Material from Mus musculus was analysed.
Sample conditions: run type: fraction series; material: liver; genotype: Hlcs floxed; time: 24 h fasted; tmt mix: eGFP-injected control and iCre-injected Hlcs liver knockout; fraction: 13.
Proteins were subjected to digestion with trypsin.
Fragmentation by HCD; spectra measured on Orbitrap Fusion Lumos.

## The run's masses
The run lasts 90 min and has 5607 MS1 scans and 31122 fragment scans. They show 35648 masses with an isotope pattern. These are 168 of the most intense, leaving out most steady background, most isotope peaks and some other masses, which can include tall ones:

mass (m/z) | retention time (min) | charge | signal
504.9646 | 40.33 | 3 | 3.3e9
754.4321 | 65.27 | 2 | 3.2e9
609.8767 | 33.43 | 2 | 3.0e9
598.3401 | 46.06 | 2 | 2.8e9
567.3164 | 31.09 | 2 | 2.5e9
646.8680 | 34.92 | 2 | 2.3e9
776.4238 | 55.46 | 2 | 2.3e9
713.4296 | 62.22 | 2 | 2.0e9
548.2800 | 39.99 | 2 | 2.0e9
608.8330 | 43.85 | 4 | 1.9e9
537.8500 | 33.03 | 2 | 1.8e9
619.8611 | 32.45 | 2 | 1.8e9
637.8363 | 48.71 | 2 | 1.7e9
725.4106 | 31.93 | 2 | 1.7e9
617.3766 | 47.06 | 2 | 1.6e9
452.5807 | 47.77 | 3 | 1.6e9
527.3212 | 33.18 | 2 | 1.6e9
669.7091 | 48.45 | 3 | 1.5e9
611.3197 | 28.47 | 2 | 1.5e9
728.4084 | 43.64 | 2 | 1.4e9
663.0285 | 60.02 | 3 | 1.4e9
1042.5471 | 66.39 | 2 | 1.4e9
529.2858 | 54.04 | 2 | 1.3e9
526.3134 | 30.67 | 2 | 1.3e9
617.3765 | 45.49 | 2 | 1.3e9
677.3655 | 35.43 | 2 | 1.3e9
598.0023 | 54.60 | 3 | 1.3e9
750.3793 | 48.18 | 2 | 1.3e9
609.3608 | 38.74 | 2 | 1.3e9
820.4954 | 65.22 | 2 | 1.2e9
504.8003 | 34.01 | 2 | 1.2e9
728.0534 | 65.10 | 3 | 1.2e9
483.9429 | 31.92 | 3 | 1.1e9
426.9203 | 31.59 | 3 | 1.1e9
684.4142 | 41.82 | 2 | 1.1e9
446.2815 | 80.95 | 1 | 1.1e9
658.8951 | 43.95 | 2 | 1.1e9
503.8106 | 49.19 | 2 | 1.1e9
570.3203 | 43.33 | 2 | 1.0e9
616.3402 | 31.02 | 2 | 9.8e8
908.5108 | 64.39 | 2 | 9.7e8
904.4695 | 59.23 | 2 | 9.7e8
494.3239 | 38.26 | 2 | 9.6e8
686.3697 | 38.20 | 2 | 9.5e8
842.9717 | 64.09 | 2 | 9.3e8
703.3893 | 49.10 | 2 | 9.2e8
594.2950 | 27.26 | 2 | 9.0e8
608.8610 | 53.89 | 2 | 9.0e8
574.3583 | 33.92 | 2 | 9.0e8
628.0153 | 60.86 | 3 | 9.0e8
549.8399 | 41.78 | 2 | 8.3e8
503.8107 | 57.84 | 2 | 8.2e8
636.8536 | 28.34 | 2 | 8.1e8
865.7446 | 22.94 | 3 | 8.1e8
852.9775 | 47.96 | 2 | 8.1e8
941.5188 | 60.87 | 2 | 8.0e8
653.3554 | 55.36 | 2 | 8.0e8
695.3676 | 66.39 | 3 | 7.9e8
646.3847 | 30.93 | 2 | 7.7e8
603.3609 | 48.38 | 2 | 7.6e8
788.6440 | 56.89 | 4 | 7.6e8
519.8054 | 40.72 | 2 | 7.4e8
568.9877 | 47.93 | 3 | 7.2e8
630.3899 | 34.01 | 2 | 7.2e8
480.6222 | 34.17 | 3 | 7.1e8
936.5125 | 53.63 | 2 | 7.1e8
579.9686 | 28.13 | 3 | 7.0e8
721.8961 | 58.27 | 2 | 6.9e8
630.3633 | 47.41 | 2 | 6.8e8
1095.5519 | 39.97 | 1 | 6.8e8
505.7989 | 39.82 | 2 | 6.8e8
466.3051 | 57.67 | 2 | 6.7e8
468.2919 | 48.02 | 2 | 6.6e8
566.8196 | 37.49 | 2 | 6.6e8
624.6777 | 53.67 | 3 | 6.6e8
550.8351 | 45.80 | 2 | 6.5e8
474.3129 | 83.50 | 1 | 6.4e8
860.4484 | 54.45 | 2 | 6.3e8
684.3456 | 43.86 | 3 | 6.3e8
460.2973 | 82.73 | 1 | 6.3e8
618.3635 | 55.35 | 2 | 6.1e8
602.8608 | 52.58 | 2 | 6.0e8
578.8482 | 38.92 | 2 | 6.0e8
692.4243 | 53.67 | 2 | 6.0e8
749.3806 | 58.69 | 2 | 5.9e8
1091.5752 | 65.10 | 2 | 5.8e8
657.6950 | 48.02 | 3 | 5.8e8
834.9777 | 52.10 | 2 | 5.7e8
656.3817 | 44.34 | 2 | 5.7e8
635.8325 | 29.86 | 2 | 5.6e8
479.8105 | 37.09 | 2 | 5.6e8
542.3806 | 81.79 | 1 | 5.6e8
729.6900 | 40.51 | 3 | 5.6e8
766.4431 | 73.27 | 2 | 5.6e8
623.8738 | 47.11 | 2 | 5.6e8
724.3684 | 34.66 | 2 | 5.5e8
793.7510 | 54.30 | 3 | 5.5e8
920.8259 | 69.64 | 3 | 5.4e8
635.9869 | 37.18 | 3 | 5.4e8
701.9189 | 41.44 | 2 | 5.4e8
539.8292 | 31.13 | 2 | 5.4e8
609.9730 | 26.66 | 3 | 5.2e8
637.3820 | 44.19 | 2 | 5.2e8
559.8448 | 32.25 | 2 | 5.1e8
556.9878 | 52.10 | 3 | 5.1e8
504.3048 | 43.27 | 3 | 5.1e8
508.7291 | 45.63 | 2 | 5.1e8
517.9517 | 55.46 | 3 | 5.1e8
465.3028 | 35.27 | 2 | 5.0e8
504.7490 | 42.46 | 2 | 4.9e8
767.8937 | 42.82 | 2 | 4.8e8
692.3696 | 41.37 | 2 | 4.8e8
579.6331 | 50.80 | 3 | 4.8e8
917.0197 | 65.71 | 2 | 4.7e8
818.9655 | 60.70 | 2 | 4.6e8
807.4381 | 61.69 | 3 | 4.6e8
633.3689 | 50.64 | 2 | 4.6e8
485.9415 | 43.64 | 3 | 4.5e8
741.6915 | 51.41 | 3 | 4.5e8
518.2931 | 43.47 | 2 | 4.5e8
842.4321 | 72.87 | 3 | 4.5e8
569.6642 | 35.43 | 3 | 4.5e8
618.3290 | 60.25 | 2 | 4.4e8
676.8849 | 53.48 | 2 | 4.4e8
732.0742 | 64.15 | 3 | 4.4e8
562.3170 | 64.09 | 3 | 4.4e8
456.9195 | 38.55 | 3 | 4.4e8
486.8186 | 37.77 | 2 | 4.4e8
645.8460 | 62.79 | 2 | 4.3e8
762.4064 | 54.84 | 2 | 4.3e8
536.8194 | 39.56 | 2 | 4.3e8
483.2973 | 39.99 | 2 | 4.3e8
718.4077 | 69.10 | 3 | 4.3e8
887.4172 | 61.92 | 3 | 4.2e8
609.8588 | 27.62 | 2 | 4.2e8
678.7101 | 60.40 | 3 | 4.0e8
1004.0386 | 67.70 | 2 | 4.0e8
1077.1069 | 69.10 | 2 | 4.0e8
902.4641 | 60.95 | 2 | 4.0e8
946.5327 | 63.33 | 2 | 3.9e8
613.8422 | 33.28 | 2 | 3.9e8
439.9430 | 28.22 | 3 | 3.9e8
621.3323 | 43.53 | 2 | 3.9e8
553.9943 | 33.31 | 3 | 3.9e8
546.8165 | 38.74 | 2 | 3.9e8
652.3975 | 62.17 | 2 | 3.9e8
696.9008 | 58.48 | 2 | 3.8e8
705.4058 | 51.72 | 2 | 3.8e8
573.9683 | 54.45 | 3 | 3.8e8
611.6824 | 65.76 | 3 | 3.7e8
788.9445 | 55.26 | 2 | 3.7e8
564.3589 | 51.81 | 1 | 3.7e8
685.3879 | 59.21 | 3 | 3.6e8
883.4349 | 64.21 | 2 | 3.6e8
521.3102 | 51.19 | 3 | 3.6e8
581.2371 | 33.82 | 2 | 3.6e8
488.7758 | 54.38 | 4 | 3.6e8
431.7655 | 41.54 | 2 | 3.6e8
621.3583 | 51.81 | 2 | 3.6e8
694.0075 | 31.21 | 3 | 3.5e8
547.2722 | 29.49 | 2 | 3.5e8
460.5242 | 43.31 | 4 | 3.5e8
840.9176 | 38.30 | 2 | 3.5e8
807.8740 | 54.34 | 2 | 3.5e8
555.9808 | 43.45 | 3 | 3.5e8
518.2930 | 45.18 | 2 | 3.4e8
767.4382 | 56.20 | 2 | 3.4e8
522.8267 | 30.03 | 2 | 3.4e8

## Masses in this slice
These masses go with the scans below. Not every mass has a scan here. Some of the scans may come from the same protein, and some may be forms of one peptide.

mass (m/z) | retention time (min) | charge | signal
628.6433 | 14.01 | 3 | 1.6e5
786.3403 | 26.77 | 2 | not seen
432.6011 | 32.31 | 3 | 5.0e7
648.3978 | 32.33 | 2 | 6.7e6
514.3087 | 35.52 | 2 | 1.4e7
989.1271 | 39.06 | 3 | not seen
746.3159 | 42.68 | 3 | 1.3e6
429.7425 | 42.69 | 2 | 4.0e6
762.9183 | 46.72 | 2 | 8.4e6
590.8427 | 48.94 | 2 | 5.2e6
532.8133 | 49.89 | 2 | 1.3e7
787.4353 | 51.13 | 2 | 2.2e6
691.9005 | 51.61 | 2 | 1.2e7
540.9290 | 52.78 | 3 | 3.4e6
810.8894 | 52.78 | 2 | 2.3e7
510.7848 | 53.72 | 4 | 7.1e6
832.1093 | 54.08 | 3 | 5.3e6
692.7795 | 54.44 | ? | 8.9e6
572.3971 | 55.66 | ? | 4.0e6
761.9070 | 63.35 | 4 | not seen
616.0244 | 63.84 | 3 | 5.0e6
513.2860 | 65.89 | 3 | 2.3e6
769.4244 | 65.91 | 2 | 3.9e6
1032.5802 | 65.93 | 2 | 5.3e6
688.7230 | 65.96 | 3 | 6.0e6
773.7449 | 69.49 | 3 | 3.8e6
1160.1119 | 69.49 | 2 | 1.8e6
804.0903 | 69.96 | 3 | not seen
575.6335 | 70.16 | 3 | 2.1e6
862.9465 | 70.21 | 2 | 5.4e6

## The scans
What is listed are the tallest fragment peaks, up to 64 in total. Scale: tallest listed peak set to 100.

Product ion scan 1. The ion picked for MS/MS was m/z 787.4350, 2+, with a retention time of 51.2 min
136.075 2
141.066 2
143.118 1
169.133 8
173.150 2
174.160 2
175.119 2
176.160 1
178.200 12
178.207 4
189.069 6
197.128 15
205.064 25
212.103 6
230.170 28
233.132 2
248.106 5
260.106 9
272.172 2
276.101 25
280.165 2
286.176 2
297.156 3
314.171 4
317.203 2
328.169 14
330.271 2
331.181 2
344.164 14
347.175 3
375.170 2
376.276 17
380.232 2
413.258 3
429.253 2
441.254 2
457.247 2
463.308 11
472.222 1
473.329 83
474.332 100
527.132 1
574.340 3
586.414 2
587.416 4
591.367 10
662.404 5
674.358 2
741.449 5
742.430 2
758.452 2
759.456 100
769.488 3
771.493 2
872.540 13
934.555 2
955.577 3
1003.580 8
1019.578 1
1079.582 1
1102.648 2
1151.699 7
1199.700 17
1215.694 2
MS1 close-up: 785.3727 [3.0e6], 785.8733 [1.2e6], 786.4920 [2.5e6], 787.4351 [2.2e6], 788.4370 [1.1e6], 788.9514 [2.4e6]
Peptide matches: {"M(+15.99)GAVPVMIPAQSK(+229.16)": "secure, 99%"}
Protein: Coxsackievirus and adenovirus receptor homolog (Cxadr, P97792)
Ions assigned: [(141.066, "b2-CH4SO"), (169.133, "internal-VP-CO"), (197.128, "internal-VP"), (205.064, "b2"), (212.103, "b3-CH4SO"), (230.170, "tag ion"), (248.106, "a3"), (276.101, "b3"), (297.156, "internal-PAQ"), (328.169, "internal-PVM"), (347.175, "a4"), (375.170, "b4"), (376.276, "y1"), (441.254, "internal-PVMI"), (463.308, "y2"), (472.222, "b5"), (574.340, "y3-NH3"), (591.367, "y3"), (662.404, "y4"), (741.449, "y5-H2O"), (742.430, "y5-NH3"), (759.456, "y5"), (872.540, "y6"), (1003.580, "y7"), (1102.648, "y8"), (1199.700, "y9")]

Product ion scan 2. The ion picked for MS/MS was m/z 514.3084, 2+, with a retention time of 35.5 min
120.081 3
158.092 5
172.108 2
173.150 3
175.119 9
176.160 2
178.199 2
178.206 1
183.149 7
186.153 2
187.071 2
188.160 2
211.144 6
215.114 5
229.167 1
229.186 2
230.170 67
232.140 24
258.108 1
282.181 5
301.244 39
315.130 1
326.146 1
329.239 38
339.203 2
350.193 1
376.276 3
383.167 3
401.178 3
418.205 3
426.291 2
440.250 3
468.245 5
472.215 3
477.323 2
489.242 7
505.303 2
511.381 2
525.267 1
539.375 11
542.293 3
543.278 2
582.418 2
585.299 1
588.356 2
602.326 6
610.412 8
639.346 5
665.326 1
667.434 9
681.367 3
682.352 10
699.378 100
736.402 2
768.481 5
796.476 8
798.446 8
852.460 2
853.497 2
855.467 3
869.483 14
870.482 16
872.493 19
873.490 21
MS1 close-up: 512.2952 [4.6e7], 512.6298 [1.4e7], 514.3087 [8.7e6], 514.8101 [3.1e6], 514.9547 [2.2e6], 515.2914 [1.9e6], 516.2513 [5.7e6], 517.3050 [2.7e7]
Peptide matches: {"(+229.16)-VPLAGEGR": "secure, 99%"}
Protein: Large ribosomal subunit protein bL9m (Mrpl9, Q99N94)
Ions assigned: [(158.092, "y1-NH3"), (175.119, "y1"), (183.149, "internal-PL-CO"), (187.071, "internal-GE"), (211.144, "internal-PL"), (215.114, "y2-NH3"), (230.170, "tag ion"), (232.140, "y2"), (258.108, "internal-AGE"), (282.181, "internal-PLA"), (301.244, "a1"), (315.130, "internal-AGEG"), (329.239, "b1"), (339.203, "internal-PLAG"), (350.193, "y7²⁺"), (401.178, "y4-NH3"), (418.205, "y4"), (426.291, "b2"), (468.245, "internal-PLAGE"), (472.215, "y5-NH3"), (489.242, "y5"), (505.303, "precursor-H2O²⁺"), (511.381, "a3"), (525.267, "internal-PLAGEG"), (539.375, "b3"), (582.418, "a4"), (585.299, "y6-NH3"), (602.326, "y6"), (610.412, "b4"), (667.434, "b5"), (681.367, "y7-H2O"), (682.352, "y7-NH3"), (699.378, "y7"), (768.481, "a6"), (796.476, "b6"), (853.497, "b7")]

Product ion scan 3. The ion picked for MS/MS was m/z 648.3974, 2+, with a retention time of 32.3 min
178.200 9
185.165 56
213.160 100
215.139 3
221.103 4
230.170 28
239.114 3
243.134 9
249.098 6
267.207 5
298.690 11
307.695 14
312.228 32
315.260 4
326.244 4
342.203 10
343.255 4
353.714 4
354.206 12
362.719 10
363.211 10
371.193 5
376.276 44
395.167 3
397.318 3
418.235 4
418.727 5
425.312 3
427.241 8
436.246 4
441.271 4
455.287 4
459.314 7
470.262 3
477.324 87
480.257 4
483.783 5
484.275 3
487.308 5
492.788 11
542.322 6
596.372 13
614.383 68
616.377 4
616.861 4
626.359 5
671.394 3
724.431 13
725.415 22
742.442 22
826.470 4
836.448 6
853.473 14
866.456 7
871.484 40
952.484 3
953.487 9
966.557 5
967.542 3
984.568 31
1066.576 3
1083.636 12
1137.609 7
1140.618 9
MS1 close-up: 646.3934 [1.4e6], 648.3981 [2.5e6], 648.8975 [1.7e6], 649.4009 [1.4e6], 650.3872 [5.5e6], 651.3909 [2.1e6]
Peptide matches: {"VLVLEQHTK(+229.16)": "secure, 99%"}
Protein: All-trans-retinol 13,14-reductase (Retsat, Q64FW2)
Ions assigned: [(185.165, "a2"), (213.160, "b2"), (215.139, "internal-LE-CO"), (221.103, "internal-HT-H2O"), (230.170, "tag ion"), (239.114, "internal-HT"), (243.134, "internal-LE"), (312.228, "b3"), (326.244, "internal-LVL"), (342.203, "internal-VLE"), (362.719, "y4-H2O²⁺"), (363.211, "y4-NH3²⁺"), (371.193, "internal-LEQ"), (376.276, "y1"), (395.167, "internal-EQH"), (397.318, "a4"), (425.312, "b4"), (427.241, "y5-H2O²⁺"), (436.246, "y5²⁺"), (455.287, "internal-LVLE"), (459.314, "y2-H2O"), (470.262, "internal-VLEQ"), (477.324, "y2"), (483.783, "y6-H2O²⁺"), (484.275, "y6-NH3²⁺"), (492.788, "y6²⁺"), (542.322, "y7²⁺"), (596.372, "y3-H2O"), (614.383, "y3"), (724.431, "y4-H2O"), (725.415, "y4-NH3"), (742.442, "y4"), (853.473, "y5-H2O"), (871.484, "y5"), (966.557, "y6-H2O"), (967.542, "y6-NH3"), (984.568, "y6"), (1083.636, "y7")]

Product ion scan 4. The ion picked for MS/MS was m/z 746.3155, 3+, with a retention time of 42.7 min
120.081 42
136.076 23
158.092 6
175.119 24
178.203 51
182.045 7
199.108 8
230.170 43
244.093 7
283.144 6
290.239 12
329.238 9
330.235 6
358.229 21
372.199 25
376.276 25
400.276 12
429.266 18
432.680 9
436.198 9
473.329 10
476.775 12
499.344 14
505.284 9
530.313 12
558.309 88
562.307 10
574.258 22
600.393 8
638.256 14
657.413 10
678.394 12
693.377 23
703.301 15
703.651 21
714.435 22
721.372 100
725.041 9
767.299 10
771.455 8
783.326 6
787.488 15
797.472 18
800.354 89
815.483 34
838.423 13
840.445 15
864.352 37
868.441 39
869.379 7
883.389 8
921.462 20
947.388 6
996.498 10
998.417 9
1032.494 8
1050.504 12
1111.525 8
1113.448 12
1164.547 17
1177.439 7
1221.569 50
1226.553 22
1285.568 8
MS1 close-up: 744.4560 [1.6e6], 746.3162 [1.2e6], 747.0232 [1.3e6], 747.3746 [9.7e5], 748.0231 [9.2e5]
Peptide matches: {"(+229.16)-QAEYFQDDM(+15.99)PESDM(+15.99)NR": "secure, 99%"}
Protein: DDB1- and CUL4-associated factor 11 (Dcaf11, Q91VU6)
Ions assigned: [(120.081, "F immonium"), (136.076, "Y immonium"), (158.092, "y1-NH3"), (175.119, "y1"), (230.170, "tag ion"), (330.235, "a1"), (358.229, "b1"), (372.199, "y3-CH4SO"), (429.266, "b2"), (432.680, "y7²⁺"), (436.198, "y3"), (530.313, "a3"), (558.309, "b3"), (574.258, "y5-CH4SO"), (638.256, "y5"), (693.377, "a4"), (703.301, "y6-CH4SO"), (721.372, "b4"), (767.299, "y6"), (800.354, "y7-CH4SO"), (840.445, "a5"), (864.352, "y7"), (868.441, "b5"), (947.388, "y8-CH4SO"), (996.498, "b6"), (1111.525, "b7"), (1177.439, "y10-CH4SO"), (1226.553, "b8")]

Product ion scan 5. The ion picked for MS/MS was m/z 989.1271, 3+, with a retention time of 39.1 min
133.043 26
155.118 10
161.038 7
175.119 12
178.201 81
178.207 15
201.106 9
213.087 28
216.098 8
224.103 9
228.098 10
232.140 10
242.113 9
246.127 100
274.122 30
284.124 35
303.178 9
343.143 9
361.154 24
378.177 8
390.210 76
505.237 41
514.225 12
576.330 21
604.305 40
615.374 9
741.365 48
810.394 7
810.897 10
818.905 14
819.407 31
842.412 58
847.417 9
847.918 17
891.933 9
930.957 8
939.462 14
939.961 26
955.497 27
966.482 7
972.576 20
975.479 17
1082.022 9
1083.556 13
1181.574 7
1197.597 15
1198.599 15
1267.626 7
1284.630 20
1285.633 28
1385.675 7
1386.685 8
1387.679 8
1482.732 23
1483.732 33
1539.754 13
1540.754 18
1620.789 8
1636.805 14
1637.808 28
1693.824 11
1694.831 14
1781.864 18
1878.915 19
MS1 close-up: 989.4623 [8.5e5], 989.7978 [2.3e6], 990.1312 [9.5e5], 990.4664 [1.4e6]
Peptide matches: {"C(+57.02)LSTGSQAPDAPSGPGPTSNQLTHVDSAGR": "secure, 99%"}
Protein: Molybdenum cofactor biosynthesis protein 1 (Mocs1, Q5RKZ7)
Ions assigned: [(133.043, "a1"), (175.119, "y1"), (213.087, "internal-PD"), (216.098, "internal-SQ"), (224.103, "internal-PSG-H2O"), (232.140, "y2"), (242.113, "internal-PSG"), (246.127, "a2"), (274.122, "b2"), (284.124, "internal-APD"), (303.178, "y3"), (343.143, "b3-H2O"), (361.154, "b3"), (390.210, "y4"), (505.237, "y5"), (604.305, "y6"), (741.365, "y7"), (810.394, "y16-NH3²⁺"), (810.897, "y16-NH3²⁺ iso1"), (818.905, "y16²⁺"), (842.412, "y8"), (847.417, "y17²⁺"), (847.918, "y17²⁺ iso1"), (939.462, "y19²⁺"), (939.961, "y19²⁺ iso1"), (955.497, "y9"), (1083.556, "y10"), (1197.597, "y11"), (1198.599, "y11 iso1"), (1284.630, "y12"), (1285.633, "y12 iso1"), (1385.675, "y13"), (1386.685, "y13 iso1"), (1387.679, "y13 iso2"), (1482.732, "y14"), (1483.732, "y14 iso1"), (1539.754, "y15"), (1540.754, "y15 iso1"), (1636.805, "y16"), (1693.824, "y17"), (1694.831, "y17 iso1")]

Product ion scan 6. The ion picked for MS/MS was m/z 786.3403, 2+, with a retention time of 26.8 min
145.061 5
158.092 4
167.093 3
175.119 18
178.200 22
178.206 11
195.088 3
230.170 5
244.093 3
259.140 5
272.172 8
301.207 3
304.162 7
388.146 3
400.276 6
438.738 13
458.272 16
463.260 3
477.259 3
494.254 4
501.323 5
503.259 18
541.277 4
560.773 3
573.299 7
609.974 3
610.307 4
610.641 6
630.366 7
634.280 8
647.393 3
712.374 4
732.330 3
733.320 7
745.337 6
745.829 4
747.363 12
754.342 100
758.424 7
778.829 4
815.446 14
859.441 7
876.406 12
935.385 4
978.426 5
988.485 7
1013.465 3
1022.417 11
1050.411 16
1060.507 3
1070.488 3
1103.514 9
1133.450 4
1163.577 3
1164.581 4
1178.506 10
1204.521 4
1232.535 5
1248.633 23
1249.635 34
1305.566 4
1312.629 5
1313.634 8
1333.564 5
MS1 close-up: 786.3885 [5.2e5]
Peptide matches: {"SGNEDEFRDM(+15.99)VTR": "uncertain, 60%"}
Protein: Pancreatic alpha-amylase 2a5 (Amy2a5, P00688), if the peptide is right
Ions assigned: [(145.061, "b2"), (158.092, "y1-NH3"), (175.119, "y1"), (259.140, "y2-NH3"), (388.146, "b4"), (458.272, "y4-CH4SO"), (573.299, "y5-CH4SO"), (754.342, "precursor-CH4SO²⁺"), (935.385, "b8"), (1022.417, "a9"), (1050.411, "b9"), (1133.450, "b10-CH4SO"), (1333.564, "b12-CH4SO")]

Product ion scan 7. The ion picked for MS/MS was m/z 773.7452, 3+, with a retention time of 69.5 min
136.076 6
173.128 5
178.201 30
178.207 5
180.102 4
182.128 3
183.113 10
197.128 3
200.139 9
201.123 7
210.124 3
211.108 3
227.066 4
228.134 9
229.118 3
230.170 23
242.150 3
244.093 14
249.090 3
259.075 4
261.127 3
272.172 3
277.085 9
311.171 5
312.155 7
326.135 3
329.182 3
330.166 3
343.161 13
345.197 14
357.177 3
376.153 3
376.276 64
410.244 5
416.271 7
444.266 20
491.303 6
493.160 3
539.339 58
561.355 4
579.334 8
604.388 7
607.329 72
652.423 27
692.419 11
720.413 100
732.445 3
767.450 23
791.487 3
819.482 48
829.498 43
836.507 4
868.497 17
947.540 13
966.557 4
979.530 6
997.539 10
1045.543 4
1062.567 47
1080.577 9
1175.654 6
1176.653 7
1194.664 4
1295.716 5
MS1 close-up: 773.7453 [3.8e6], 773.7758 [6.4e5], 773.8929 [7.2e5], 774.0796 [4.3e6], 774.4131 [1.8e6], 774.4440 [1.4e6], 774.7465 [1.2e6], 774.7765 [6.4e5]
Peptide matches: {"(+229.16)-DVYIVQDLM(+15.99)ETDLYK(+229.16)": "secure, 99%"}
Protein: Mitogen-activated protein kinase 3 (Mapk3, Q63844) (or a close relative)
Ions assigned: [(136.076, "Y immonium"), (200.139, "internal-VQ-CO"), (201.123, "internal-DL-CO"), (228.134, "internal-VQ"), (229.118, "internal-DL"), (230.170, "tag ion"), (244.093, "internal-QD"), (249.090, "internal-M(+15.99)E-CO"), (259.075, "internal-M(+15.99)E-H2O"), (261.127, "internal-LM(+15.99)"), (277.085, "internal-M(+15.99)E"), (312.155, "internal-TDL-H2O"), (330.166, "internal-TDL"), (343.161, "internal-VQD"), (345.197, "b1"), (357.177, "internal-QDL"), (376.153, "internal-DLM(+15.99)"), (376.276, "y1"), (416.271, "a2"), (444.266, "b2"), (493.160, "internal-M(+15.99)ETD"), (539.339, "y2"), (579.334, "a3"), (607.329, "b3"), (652.423, "y3"), (692.419, "a4"), (720.413, "b4"), (767.450, "y4"), (791.487, "a5"), (819.482, "b5"), (868.497, "y5"), (947.540, "b6"), (979.530, "y6-H2O"), (997.539, "y6"), (1045.543, "b7-NH3"), (1062.567, "b7"), (1080.577, "y7-CH4SO"), (1175.654, "b8"), (1176.653, "b8 iso1")]

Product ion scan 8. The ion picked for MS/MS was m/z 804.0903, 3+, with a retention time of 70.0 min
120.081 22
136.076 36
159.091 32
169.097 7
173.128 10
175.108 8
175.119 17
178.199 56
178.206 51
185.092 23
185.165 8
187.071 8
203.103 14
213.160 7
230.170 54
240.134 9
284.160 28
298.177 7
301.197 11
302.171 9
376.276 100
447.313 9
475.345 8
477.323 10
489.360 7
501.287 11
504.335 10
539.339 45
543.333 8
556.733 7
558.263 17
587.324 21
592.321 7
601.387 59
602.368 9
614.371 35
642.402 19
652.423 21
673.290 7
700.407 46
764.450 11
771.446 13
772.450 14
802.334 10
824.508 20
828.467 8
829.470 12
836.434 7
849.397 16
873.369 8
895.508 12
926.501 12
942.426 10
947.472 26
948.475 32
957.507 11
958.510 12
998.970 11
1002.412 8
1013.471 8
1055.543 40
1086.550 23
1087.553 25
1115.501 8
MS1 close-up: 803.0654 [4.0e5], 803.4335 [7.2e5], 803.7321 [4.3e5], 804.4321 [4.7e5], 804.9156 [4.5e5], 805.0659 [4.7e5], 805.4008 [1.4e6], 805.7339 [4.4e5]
Peptide matches: {"(+229.16)-VEEIPEEWELYYPQK(+229.16)": "secure, 99%"}
Protein: Evolutionarily conserved signaling intermediate in Toll pathway, mitochondrial (Ecsit, Q9QZH6)
Ions assigned: [(136.076, "Y immonium"), (159.091, "W immonium"), (230.170, "tag ion"), (301.197, "y3²⁺"), (376.276, "y1"), (504.335, "y2"), (587.324, "b3"), (601.387, "y3"), (700.407, "b4"), (764.450, "y4"), (926.501, "b6"), (1055.543, "b7")]

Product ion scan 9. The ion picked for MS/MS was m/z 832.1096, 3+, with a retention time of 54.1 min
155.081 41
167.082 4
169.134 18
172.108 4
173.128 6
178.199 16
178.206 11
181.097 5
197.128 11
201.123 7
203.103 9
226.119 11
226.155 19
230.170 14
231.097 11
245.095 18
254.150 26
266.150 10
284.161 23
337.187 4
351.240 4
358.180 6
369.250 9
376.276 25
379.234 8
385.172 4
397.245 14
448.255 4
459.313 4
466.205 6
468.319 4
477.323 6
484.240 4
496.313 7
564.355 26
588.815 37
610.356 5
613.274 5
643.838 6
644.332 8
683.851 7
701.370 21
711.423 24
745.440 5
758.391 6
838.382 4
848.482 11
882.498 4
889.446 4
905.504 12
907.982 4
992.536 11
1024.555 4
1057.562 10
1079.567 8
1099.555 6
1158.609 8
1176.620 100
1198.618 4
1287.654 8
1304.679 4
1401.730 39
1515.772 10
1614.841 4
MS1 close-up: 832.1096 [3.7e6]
Peptide matches: {"TEPGVPVSLVNPQPSSGHFSTK(+229.16)": "secure, 99%"}
Protein: Leucine--tRNA ligase, cytoplasmic (Lars1, Q8BMJ2)
Ions assigned: [(155.081, "internal-PG"), (169.134, "internal-VP-CO"), (173.128, "internal-SL-CO"), (197.128, "internal-VP"), (201.123, "internal-SL"), (203.103, "a2"), (226.119, "internal-PQ"), (230.170, "tag ion"), (231.097, "b2"), (254.150, "internal-PGV"), (266.150, "internal-PVS-H2O"), (284.161, "internal-PVS"), (376.276, "y1"), (385.172, "b4"), (397.245, "internal-PVSL"), (459.313, "y2-H2O"), (466.205, "internal-PSSGH"), (477.323, "y2"), (484.240, "b5"), (496.313, "internal-PVSLV"), (564.355, "y3"), (588.815, "y9²⁺"), (610.356, "internal-PVSLVN"), (613.274, "internal-PSSGHF"), (643.838, "y10-H2O²⁺"), (644.332, "y10-NH3²⁺"), (701.370, "y11²⁺"), (711.423, "y4"), (758.391, "y12²⁺"), (848.482, "y5"), (905.504, "y6"), (907.982, "y15²⁺"), (992.536, "y7"), (1079.567, "y8"), (1158.609, "y9-H2O"), (1176.620, "y9"), (1287.654, "y10-NH3"), (1304.679, "y10"), (1401.730, "y11"), (1515.772, "y12"), (1614.841, "y13")]

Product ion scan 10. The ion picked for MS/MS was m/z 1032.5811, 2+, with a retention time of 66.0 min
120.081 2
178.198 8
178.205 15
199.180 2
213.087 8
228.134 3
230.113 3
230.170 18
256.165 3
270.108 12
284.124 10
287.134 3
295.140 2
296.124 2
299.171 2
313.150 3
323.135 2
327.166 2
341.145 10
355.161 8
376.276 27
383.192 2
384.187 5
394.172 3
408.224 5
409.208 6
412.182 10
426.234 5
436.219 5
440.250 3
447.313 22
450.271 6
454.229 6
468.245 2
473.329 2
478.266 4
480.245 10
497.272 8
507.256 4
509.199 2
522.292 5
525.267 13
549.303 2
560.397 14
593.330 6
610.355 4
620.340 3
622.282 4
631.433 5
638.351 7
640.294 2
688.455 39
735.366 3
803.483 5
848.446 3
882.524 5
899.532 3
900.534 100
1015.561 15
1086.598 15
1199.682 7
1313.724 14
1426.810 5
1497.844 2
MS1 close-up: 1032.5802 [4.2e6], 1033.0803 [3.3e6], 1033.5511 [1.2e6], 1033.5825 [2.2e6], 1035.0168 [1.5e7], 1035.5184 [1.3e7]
Peptide matches: {"LLGPDAAINLADPDGALAK(+229.16)": "secure, 99%"}
Protein: Dynactin subunit 2 (Dctn2, Q99KJ8)
Ions assigned: [(199.180, "a2"), (213.087, "internal-PD"), (228.134, "internal-IN"), (230.170, "tag ion"), (256.165, "internal-AAI"), (270.108, "internal-GPD"), (284.124, "internal-PDA"), (299.171, "internal-AIN"), (341.145, "internal-GPDA"), (355.161, "internal-PDAA"), (376.276, "y1"), (383.192, "internal-LGPD"), (447.313, "y2"), (454.229, "internal-PDGAL"), (468.245, "internal-PDAAI"), (478.266, "b5-H2O"), (525.267, "internal-PDGALA"), (549.303, "b6-H2O"), (560.397, "y3"), (610.355, "a7"), (620.340, "b7-H2O"), (631.433, "y4"), (638.351, "b7"), (688.455, "y5"), (803.483, "y6"), (848.446, "b9-NH3"), (882.524, "y7-H2O"), (900.534, "y7"), (1015.561, "y8"), (1086.598, "y9"), (1199.682, "y10"), (1313.724, "y11"), (1426.810, "y12"), (1497.844, "y13")]

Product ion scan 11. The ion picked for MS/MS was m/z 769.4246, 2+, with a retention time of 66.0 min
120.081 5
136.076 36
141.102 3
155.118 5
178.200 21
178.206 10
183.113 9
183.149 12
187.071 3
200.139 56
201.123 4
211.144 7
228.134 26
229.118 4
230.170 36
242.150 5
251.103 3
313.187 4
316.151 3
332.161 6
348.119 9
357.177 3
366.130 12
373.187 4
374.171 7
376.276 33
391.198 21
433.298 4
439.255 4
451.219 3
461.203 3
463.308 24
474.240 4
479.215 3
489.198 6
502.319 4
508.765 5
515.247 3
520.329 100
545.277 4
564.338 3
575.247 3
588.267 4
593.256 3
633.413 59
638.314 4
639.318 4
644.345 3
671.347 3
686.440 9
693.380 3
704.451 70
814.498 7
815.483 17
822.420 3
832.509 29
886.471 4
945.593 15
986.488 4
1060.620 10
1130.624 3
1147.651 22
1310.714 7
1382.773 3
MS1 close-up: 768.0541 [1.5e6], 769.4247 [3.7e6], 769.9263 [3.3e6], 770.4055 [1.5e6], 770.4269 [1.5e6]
Peptide matches: {"NLYSDLQALGSK(+229.16)": "secure, 99%"}
Protein: All-trans-retinol 13,14-reductase (Retsat, Q64FW2)
Ions assigned: [(136.076, "Y immonium"), (200.139, "a2"), (201.123, "internal-DL-CO"), (228.134, "b2"), (229.118, "internal-DL"), (230.170, "tag ion"), (242.150, "internal-LQ"), (251.103, "internal-YS"), (313.187, "internal-LQA"), (316.151, "internal-SDL"), (348.119, "internal-YSD-H2O"), (357.177, "internal-DLQ"), (366.130, "internal-YSD"), (373.187, "b3-H2O"), (374.171, "b3-NH3"), (376.276, "y1"), (391.198, "b3"), (461.203, "b4-NH3"), (463.308, "y2"), (479.215, "internal-LYSD"), (502.319, "y3-H2O"), (520.329, "y3"), (575.247, "b5-H2O"), (593.256, "b5"), (633.413, "y4"), (686.440, "y5-H2O"), (704.451, "y5"), (814.498, "y6-H2O"), (815.483, "y6-NH3"), (832.509, "y6"), (945.593, "y7"), (1060.620, "y8"), (1130.624, "y9-NH3"), (1147.651, "y9"), (1310.714, "y10")]

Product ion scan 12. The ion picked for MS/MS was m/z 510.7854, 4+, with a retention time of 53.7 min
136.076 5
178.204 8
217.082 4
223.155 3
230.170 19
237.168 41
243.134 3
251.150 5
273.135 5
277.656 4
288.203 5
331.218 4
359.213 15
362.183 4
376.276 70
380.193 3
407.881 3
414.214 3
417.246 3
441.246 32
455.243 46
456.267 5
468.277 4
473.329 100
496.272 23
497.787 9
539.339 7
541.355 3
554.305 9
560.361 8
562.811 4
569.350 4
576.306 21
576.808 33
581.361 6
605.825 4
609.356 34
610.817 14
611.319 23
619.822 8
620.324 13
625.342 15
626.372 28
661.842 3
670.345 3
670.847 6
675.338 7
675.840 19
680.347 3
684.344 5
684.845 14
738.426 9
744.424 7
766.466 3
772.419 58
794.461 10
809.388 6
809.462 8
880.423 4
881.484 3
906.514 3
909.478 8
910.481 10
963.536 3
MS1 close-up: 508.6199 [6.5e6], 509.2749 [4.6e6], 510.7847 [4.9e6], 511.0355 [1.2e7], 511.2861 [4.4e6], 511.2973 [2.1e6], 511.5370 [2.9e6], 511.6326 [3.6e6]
Peptide matches: {"(+229.16)-EHLYHLESELSPK(+229.16)": "secure, 99%"}
Protein: MYG1 exonuclease (Myg1, Q9JK81)
Ions assigned: [(136.076, "Y immonium"), (217.082, "internal-ES"), (223.155, "internal-HL-CO"), (230.170, "tag ion"), (237.168, "y2²⁺"), (243.134, "internal-LE"), (251.150, "internal-HL"), (331.218, "a1"), (359.213, "b1"), (362.183, "internal-HLE-H2O"), (376.276, "y1"), (380.193, "internal-HLE"), (414.214, "internal-HLY"), (455.243, "b5²⁺"), (468.277, "a2"), (473.329, "y2"), (496.272, "b2"), (560.361, "y3"), (576.306, "b7²⁺"), (581.361, "a3"), (609.356, "b3"), (610.817, "b8-H2O²⁺"), (619.822, "b8²⁺"), (675.338, "b9-H2O²⁺"), (684.344, "b9²⁺"), (744.424, "a4"), (772.419, "b4"), (881.484, "a5"), (909.478, "b5")]

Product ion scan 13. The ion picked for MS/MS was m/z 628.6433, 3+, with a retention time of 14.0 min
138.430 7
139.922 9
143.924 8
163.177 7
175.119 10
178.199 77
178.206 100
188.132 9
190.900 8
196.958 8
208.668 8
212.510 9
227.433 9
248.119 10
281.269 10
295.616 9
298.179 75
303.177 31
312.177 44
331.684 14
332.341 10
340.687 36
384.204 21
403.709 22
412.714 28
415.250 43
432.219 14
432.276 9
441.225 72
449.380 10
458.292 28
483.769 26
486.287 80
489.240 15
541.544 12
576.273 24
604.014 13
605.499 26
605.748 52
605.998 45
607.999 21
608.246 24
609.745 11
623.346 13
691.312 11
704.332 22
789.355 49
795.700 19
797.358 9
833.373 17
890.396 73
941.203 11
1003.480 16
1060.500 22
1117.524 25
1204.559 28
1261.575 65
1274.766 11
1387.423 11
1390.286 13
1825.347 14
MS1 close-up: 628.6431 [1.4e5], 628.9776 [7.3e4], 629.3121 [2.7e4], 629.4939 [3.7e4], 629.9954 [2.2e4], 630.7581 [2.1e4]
Peptide matches: {"(+229.16)-GQAHGSGGLGEQSGEQR": "secure, 99%"}
Protein: N-terminal amino-acid N(alpha)-acetyltransferase NatA (Naa10, Q8R2U5)
Ions assigned: [(175.119, "y1"), (303.177, "y2"), (312.177, "b4²⁺"), (331.684, "b5-H2O²⁺"), (340.687, "b5²⁺"), (384.204, "b6²⁺"), (403.709, "b7-H2O²⁺"), (412.714, "b7²⁺"), (415.250, "b2"), (432.219, "y3"), (441.225, "b8²⁺"), (458.292, "a3"), (486.287, "b3"), (489.240, "y4"), (576.273, "y5"), (623.346, "b4"), (691.312, "y14-NH3²⁺"), (704.332, "y6"), (833.373, "y7"), (890.396, "y8"), (1003.480, "y9"), (1060.500, "y10"), (1117.524, "y11"), (1204.559, "y12"), (1261.575, "y13")]

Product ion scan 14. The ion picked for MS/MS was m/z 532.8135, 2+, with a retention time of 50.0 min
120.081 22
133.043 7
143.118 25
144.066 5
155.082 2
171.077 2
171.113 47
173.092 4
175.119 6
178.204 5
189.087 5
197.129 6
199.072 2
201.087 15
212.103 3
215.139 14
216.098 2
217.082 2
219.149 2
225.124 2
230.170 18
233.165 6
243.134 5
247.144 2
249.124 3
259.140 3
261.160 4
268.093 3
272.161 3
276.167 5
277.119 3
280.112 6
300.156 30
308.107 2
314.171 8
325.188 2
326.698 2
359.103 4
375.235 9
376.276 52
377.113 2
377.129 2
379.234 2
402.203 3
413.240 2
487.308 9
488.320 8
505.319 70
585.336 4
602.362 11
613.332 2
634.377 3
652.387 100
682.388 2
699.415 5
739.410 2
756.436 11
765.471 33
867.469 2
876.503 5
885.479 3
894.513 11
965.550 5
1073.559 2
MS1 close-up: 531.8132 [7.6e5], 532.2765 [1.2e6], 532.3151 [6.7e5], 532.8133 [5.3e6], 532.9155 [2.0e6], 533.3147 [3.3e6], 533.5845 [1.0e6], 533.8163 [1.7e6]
Peptide matches: {"VAELFEK(+229.16)": "secure, 99%"}
Protein: Sorting nexin-5 (Snx5, Q9D8U8)
Ions assigned: [(120.081, "F immonium"), (143.118, "a2"), (171.113, "b2"), (173.092, "internal-AE-CO"), (201.087, "internal-AE"), (215.139, "internal-EL-CO"), (225.124, "internal-EL-H2O"), (230.170, "tag ion"), (233.165, "internal-LF-CO"), (243.134, "internal-EL"), (249.124, "internal-FE-CO"), (261.160, "internal-LF"), (272.161, "a3"), (277.119, "internal-FE"), (300.156, "b3"), (314.171, "internal-AEL"), (376.276, "y1"), (413.240, "b4"), (487.308, "y2-H2O"), (505.319, "y2"), (634.377, "y3-H2O"), (652.387, "y3"), (765.471, "y4"), (876.503, "y5-H2O"), (894.513, "y5"), (965.550, "y6")]

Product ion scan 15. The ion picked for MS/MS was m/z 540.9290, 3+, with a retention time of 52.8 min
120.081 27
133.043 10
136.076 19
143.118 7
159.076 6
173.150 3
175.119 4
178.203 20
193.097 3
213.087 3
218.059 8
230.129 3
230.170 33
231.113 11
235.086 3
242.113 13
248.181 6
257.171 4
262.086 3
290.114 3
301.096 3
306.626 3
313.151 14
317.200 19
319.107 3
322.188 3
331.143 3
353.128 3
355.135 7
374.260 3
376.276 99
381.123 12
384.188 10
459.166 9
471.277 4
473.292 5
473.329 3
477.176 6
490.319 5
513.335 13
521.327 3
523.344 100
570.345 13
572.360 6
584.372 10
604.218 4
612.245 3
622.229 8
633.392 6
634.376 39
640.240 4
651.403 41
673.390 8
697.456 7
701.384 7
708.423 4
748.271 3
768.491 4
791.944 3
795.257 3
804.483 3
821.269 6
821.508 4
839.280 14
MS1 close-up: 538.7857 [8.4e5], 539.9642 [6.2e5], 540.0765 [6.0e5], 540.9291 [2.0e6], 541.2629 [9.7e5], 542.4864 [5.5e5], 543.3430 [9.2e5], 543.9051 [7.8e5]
Peptide matches: {"TGTC(+57.02)GYC(+57.02)GLQFK(+229.16)": "secure, 99%"}
Protein: NADH dehydrogenase [ubiquinone] iron-sulfur protein 6, mitochondrial (Ndufs6, P52503)
Ions assigned: [(120.081, "F immonium"), (133.043, "C(cam) immonium"), (136.076, "Y immonium"), (159.076, "b2"), (218.059, "internal-C(+57.02)G"), (230.170, "tag ion"), (242.113, "b3-H2O"), (262.086, "internal-TC(+57.02)"), (301.096, "internal-GTC(+57.02)-H2O"), (319.107, "internal-GTC(+57.02)"), (331.143, "internal-C(+57.02)GL"), (376.276, "y1"), (381.123, "internal-C(+57.02)GY"), (459.166, "b5-H2O"), (477.176, "b5"), (523.344, "y2"), (612.245, "a6"), (622.229, "b6-H2O"), (633.392, "y3-H2O"), (634.376, "y3-NH3"), (640.240, "b6"), (651.403, "y3"), (804.483, "y5-NH3"), (821.508, "y5"), (839.280, "b8-H2O")]

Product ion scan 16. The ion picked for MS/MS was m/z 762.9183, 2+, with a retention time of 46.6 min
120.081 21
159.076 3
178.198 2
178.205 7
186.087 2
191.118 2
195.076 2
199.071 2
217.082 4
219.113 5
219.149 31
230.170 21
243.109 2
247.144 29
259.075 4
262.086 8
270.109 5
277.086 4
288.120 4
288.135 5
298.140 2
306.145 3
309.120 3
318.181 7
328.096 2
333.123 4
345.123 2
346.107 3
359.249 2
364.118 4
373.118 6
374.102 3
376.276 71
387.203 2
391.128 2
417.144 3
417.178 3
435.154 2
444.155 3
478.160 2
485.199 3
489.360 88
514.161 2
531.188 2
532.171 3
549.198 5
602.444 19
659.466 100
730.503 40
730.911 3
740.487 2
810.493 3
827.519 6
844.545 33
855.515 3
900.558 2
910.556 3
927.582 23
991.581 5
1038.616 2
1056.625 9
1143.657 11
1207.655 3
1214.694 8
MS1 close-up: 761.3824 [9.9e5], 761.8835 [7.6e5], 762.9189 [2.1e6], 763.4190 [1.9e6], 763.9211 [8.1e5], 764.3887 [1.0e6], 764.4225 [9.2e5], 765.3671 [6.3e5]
Peptide matches: {"VFASEM(+15.99)NAGIIK(+229.16)": "secure, 99%"}
Protein: Leucine--tRNA ligase, cytoplasmic (Lars1, Q8BMJ2)
Ions assigned: [(120.081, "F immonium"), (159.076, "internal-AS"), (186.087, "internal-NA"), (191.118, "internal-FA-CO"), (199.071, "internal-SE-H2O"), (217.082, "internal-SE"), (219.113, "internal-FA"), (219.149, "a2"), (230.170, "tag ion"), (243.109, "internal-NAG"), (247.144, "b2"), (259.075, "internal-EM(+15.99)-H2O"), (262.086, "internal-M(+15.99)N"), (270.109, "internal-ASE-H2O"), (277.086, "internal-EM(+15.99)"), (288.120, "internal-ASE"), (288.135, "internal-FAS-H2O"), (306.145, "internal-FAS"), (318.181, "b3"), (333.123, "internal-M(+15.99)NA"), (346.107, "internal-SEM(+15.99)-H2O"), (359.249, "y1-NH3"), (364.118, "internal-SEM(+15.99)"), (373.118, "internal-EM(+15.99)N-H2O"), (376.276, "y1"), (387.203, "b4-H2O"), (391.128, "internal-EM(+15.99)N"), (435.154, "internal-ASEM(+15.99)"), (478.160, "internal-SEM(+15.99)N"), (489.360, "y2"), (602.444, "y3"), (659.466, "y4"), (730.503, "y5"), (827.519, "y6-NH3"), (844.545, "y6"), (927.582, "y7-CH4SO"), (991.581, "y7"), (1056.625, "y8-CH4SO"), (1143.657, "y9-CH4SO"), (1207.655, "y9"), (1214.694, "y10-CH4SO")]

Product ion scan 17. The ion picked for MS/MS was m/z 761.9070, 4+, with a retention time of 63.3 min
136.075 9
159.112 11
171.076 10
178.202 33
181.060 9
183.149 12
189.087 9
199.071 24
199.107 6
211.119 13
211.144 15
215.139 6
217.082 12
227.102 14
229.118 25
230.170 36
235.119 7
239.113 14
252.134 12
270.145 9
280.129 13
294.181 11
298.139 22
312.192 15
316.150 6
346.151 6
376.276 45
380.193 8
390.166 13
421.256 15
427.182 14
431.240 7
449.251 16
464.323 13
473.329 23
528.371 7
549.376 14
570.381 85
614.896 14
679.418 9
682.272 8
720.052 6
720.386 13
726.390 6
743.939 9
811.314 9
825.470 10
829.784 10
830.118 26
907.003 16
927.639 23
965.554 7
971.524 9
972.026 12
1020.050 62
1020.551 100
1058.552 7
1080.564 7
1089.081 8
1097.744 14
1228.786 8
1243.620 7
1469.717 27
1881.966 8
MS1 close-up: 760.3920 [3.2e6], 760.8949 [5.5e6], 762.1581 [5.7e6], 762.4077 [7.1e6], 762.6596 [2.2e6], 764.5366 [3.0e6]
Peptide matches: {"ESVELPLTHPEYYEEMGIK(+229.16)PPK(+229.16)": "secure, 99%"}
Protein: 26S proteasome regulatory subunit 4 (Psmc1, P62192)
Ions assigned: [(136.075, "Y immonium"), (183.149, "internal-LP-CO"), (189.087, "a2"), (199.071, "b2-H2O"), (199.107, "internal-PE-CO"), (211.119, "internal-TH-CO"), (211.144, "internal-LP"), (215.139, "internal-LT"), (217.082, "b2"), (227.102, "internal-PE"), (229.118, "internal-VE"), (230.170, "tag ion"), (235.119, "internal-HP"), (239.113, "internal-TH"), (294.181, "internal-PLT-H2O"), (298.139, "b3-H2O"), (312.192, "internal-PLT"), (316.150, "b3"), (376.276, "y1"), (390.166, "internal-PEY"), (427.182, "b4-H2O"), (449.251, "internal-PLTH"), (464.323, "y4²⁺"), (473.329, "y2"), (528.371, "internal-GIK(+229.16)"), (549.376, "y6²⁺"), (570.381, "y3"), (614.896, "y7²⁺"), (679.418, "y8²⁺"), (682.272, "internal-PEYYE"), (743.939, "y9²⁺"), (811.314, "internal-PEYYEE"), (825.470, "y10²⁺"), (829.784, "y17³⁺"), (830.118, "y17³⁺ iso1"), (907.003, "y11²⁺"), (927.639, "y4"), (971.524, "y12²⁺"), (972.026, "y12²⁺ iso1"), (1020.050, "y13²⁺"), (1020.551, "y13²⁺ iso1"), (1097.744, "y6"), (1228.786, "y7")]

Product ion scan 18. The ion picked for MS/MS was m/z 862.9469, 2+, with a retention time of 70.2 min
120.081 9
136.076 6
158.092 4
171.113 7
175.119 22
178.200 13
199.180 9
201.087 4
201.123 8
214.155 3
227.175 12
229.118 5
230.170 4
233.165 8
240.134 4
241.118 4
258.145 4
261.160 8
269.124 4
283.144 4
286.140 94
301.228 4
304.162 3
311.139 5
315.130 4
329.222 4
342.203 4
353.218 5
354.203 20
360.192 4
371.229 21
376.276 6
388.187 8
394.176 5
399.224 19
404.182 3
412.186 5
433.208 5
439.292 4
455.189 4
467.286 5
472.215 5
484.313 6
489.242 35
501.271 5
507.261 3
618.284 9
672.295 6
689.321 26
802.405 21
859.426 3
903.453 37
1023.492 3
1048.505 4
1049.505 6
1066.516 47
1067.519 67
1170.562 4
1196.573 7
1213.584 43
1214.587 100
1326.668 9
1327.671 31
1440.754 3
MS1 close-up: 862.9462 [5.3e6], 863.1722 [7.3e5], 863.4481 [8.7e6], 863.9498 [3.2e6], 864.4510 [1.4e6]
Peptide matches: {"LGDLLFYTIAEGQER": "secure, 99%"}
Protein: Glutaminase liver isoform, mitochondrial (Gls2, Q571F8)
Ions assigned: [(120.081, "F immonium"), (136.076, "Y immonium"), (158.092, "y1-NH3"), (171.113, "b2"), (175.119, "y1"), (199.180, "internal-LL-CO"), (201.087, "internal-AE"), (201.123, "internal-DL-CO"), (227.175, "internal-LL"), (229.118, "internal-DL"), (233.165, "internal-LF-CO"), (258.145, "a3"), (261.160, "internal-LF"), (283.144, "internal-FY-CO"), (286.140, "b3"), (304.162, "y2"), (311.139, "internal-FY"), (315.130, "internal-EGQ"), (342.203, "internal-DLL"), (371.229, "a4"), (394.176, "internal-FYT-H2O"), (399.224, "b4"), (412.186, "internal-FYT"), (472.215, "y4-NH3"), (489.242, "y4"), (618.284, "y5"), (672.295, "y6-NH3"), (689.321, "y6"), (802.405, "y7"), (903.453, "y8"), (1048.505, "y9-H2O"), (1066.516, "y9"), (1213.584, "y10"), (1326.668, "y11")]

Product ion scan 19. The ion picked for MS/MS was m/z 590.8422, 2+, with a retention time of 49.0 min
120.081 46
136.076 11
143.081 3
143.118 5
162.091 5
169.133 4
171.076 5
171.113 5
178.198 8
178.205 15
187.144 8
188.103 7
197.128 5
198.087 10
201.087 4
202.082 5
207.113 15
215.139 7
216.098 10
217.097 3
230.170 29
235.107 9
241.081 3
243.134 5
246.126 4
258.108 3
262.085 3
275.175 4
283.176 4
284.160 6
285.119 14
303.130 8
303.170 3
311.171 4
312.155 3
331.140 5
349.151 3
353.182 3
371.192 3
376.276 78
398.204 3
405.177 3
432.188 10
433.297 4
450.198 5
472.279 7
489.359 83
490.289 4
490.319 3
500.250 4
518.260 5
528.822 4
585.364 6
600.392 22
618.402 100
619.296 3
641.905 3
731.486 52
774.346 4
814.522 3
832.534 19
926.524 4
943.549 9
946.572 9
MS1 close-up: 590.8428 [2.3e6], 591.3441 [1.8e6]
Peptide matches: {"FSNTLELK(+229.16)": "secure, 99%"}
Protein: Unconventional myosin-Ie (Myo1e, E9Q634)
Ions assigned: [(120.081, "F immonium"), (187.144, "internal-TL-CO"), (188.103, "internal-NT-CO"), (197.128, "internal-TL-H2O"), (198.087, "internal-NT-H2O"), (202.082, "internal-SN"), (207.113, "a2"), (215.139, "internal-TL"), (216.098, "internal-NT"), (217.097, "b2-H2O"), (230.170, "tag ion"), (235.107, "b2"), (243.134, "internal-LE"), (285.119, "internal-SNT-H2O"), (303.130, "internal-SNT"), (331.140, "b3-H2O"), (349.151, "b3"), (376.276, "y1"), (432.188, "b4-H2O"), (450.198, "b4"), (489.359, "y2"), (600.392, "y3-H2O"), (618.402, "y3"), (731.486, "y4"), (814.522, "y5-H2O"), (832.534, "y5"), (946.572, "y6")]

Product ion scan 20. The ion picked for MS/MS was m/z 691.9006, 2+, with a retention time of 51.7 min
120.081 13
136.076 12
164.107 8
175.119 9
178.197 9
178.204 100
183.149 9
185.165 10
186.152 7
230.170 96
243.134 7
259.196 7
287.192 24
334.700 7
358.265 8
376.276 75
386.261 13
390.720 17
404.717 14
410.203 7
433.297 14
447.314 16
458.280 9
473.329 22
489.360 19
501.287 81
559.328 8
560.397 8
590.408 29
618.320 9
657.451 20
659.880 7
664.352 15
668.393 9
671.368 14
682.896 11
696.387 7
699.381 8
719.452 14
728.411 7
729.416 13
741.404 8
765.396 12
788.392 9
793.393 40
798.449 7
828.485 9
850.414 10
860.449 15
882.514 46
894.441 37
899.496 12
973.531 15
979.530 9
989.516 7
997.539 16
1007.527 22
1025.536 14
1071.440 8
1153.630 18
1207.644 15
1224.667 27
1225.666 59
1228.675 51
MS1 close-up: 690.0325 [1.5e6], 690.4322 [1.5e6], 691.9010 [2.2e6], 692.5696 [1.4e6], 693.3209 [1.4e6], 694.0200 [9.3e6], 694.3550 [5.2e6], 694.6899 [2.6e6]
Peptide matches: {"(+229.16)-GVDYETLK(+229.16)": "secure, 99%"}
Protein: All-trans-retinol 13,14-reductase (Retsat, Q64FW2)
Ions assigned: [(136.076, "Y immonium"), (230.170, "tag ion"), (259.196, "a1"), (287.192, "b1"), (358.265, "a2"), (376.276, "y1"), (386.261, "b2"), (489.360, "y2"), (501.287, "b3"), (590.408, "y3"), (664.352, "b4"), (682.896, "precursor-H2O²⁺"), (719.452, "y4"), (765.396, "a5"), (793.393, "b5"), (882.514, "y5"), (894.441, "b6"), (979.530, "y6-H2O"), (989.516, "b7-H2O"), (997.539, "y6"), (1007.527, "b7")]

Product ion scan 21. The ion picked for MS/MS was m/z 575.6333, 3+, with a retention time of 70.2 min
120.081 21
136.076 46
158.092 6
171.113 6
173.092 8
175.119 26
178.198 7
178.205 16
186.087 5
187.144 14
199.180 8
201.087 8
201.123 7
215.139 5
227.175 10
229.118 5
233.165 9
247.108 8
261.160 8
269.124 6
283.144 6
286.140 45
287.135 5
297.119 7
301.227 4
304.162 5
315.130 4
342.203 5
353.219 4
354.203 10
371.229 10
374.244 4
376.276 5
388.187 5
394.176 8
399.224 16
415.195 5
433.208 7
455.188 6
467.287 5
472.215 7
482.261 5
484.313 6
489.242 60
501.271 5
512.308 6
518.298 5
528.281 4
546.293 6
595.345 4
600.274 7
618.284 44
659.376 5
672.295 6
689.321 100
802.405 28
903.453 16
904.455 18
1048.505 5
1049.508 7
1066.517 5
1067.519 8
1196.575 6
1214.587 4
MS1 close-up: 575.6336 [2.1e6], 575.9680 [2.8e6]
Same neutral mass as scan 18, in a different charge state and at about the same time. The peaks in common include scan 18's y1, y2, y4, y5, y6, y7, y8 and y9.
Peptide matches: {"LGDLLFYTIAEGQER": "secure, 99%"}
Protein: Glutaminase liver isoform, mitochondrial (Gls2, Q571F8)
Ions assigned: [(120.081, "F immonium"), (136.076, "Y immonium"), (158.092, "y1-NH3"), (171.113, "b2"), (173.092, "internal-AE-CO"), (175.119, "y1"), (186.087, "internal-GQ"), (187.144, "internal-TI-CO"), (199.180, "internal-LL-CO"), (201.087, "internal-AE"), (201.123, "internal-DL-CO"), (215.139, "internal-TI"), (227.175, "internal-LL"), (229.118, "internal-DL"), (233.165, "internal-LF-CO"), (261.160, "internal-LF"), (286.140, "b3"), (287.135, "y2-NH3"), (297.119, "internal-EGQ-H2O"), (304.162, "y2"), (315.130, "internal-EGQ"), (342.203, "internal-DLL"), (371.229, "a4"), (374.244, "internal-LLF"), (399.224, "b4"), (415.195, "y3-NH3"), (472.215, "y4-NH3"), (484.313, "a5"), (489.242, "y4"), (512.308, "b5"), (600.274, "y5-H2O"), (618.284, "y5"), (659.376, "b6"), (672.295, "y6-NH3"), (689.321, "y6"), (802.405, "y7"), (903.453, "y8"), (904.455, "y8 iso1"), (1048.505, "y9-H2O"), (1066.517, "y9")]

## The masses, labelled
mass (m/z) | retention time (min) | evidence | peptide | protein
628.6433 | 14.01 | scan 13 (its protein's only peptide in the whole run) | (+229.16)-GQAHGSGGLGEQSGEQR | Naa10 (rests on one peptide)
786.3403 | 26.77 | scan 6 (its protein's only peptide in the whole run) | SGNEDEFRDM(+15.99)VTR (uncertain) | Amy2a5, if the peptide is right (rests on one peptide)
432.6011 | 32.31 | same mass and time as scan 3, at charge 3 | VLVLEQHTK(+229.16) | Retsat
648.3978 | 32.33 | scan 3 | VLVLEQHTK(+229.16) | Retsat
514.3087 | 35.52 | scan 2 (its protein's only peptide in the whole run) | (+229.16)-VPLAGEGR | Mrpl9 (rests on one peptide)
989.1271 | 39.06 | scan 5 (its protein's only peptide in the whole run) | C(+57.02)LSTGSQAPDAPSGPGPTSNQLTHVDSAGR | Mocs1 (rests on one peptide)
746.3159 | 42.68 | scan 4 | (+229.16)-QAEYFQDDM(+15.99)PESDM(+15.99)NR | Dcaf11
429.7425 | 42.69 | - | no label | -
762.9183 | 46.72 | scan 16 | VFASEM(+15.99)NAGIIK(+229.16) | Lars1
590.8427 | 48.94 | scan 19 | FSNTLELK(+229.16) | Myo1e
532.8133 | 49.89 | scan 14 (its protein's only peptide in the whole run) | VAELFEK(+229.16) | Snx5 (rests on one peptide)
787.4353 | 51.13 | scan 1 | M(+15.99)GAVPVMIPAQSK(+229.16) | Cxadr
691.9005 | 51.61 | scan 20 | (+229.16)-GVDYETLK(+229.16) | Retsat
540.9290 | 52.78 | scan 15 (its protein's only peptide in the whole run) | TGTC(+57.02)GYC(+57.02)GLQFK(+229.16) | Ndufs6 (rests on one peptide)
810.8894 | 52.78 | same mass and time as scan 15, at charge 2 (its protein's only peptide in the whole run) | TGTC(+57.02)GYC(+57.02)GLQFK(+229.16) | Ndufs6 (rests on one peptide)
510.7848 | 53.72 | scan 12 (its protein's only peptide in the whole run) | (+229.16)-EHLYHLESELSPK(+229.16) | Myg1 (rests on one peptide)
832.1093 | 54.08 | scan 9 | TEPGVPVSLVNPQPSSGHFSTK(+229.16) | Lars1
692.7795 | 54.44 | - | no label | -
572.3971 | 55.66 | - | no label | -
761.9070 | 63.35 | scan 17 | ESVELPLTHPEYYEEMGIK(+229.16)PPK(+229.16) | Psmc1
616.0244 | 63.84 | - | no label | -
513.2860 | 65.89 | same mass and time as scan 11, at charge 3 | NLYSDLQALGSK(+229.16) | Retsat
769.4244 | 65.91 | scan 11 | NLYSDLQALGSK(+229.16) | Retsat
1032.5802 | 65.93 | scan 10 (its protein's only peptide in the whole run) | LLGPDAAINLADPDGALAK(+229.16) | Dctn2 (rests on one peptide)
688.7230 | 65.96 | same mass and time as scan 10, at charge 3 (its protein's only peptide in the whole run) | LLGPDAAINLADPDGALAK(+229.16) | Dctn2 (rests on one peptide)
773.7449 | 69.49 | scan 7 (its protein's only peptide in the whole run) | (+229.16)-DVYIVQDLM(+15.99)ETDLYK(+229.16) | Mapk3 (or a close relative) (rests on one peptide)
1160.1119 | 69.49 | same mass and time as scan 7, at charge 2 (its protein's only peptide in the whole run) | (+229.16)-DVYIVQDLM(+15.99)ETDLYK(+229.16) | Mapk3 (or a close relative) (rests on one peptide)
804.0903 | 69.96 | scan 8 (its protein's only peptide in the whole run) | (+229.16)-VEEIPEEWELYYPQK(+229.16) | Ecsit (rests on one peptide)
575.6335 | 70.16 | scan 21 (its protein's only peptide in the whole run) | LGDLLFYTIAEGQER | Gls2 (rests on one peptide)
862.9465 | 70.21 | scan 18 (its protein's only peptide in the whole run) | LGDLLFYTIAEGQER | Gls2 (rests on one peptide)

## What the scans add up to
- Scans 3, 11 and 20: 3 peptides of All-trans-retinol 13,14-reductase (Retsat, Q64FW2). These scans cover residues 92-100, 482-489 and 590-601 of its 609 residues.
- Scans 9 and 16: 2 peptides of Leucine--tRNA ligase, cytoplasmic (Lars1, Q8BMJ2). These scans cover residues 798-809 and 1065-1086 of its 1178 residues.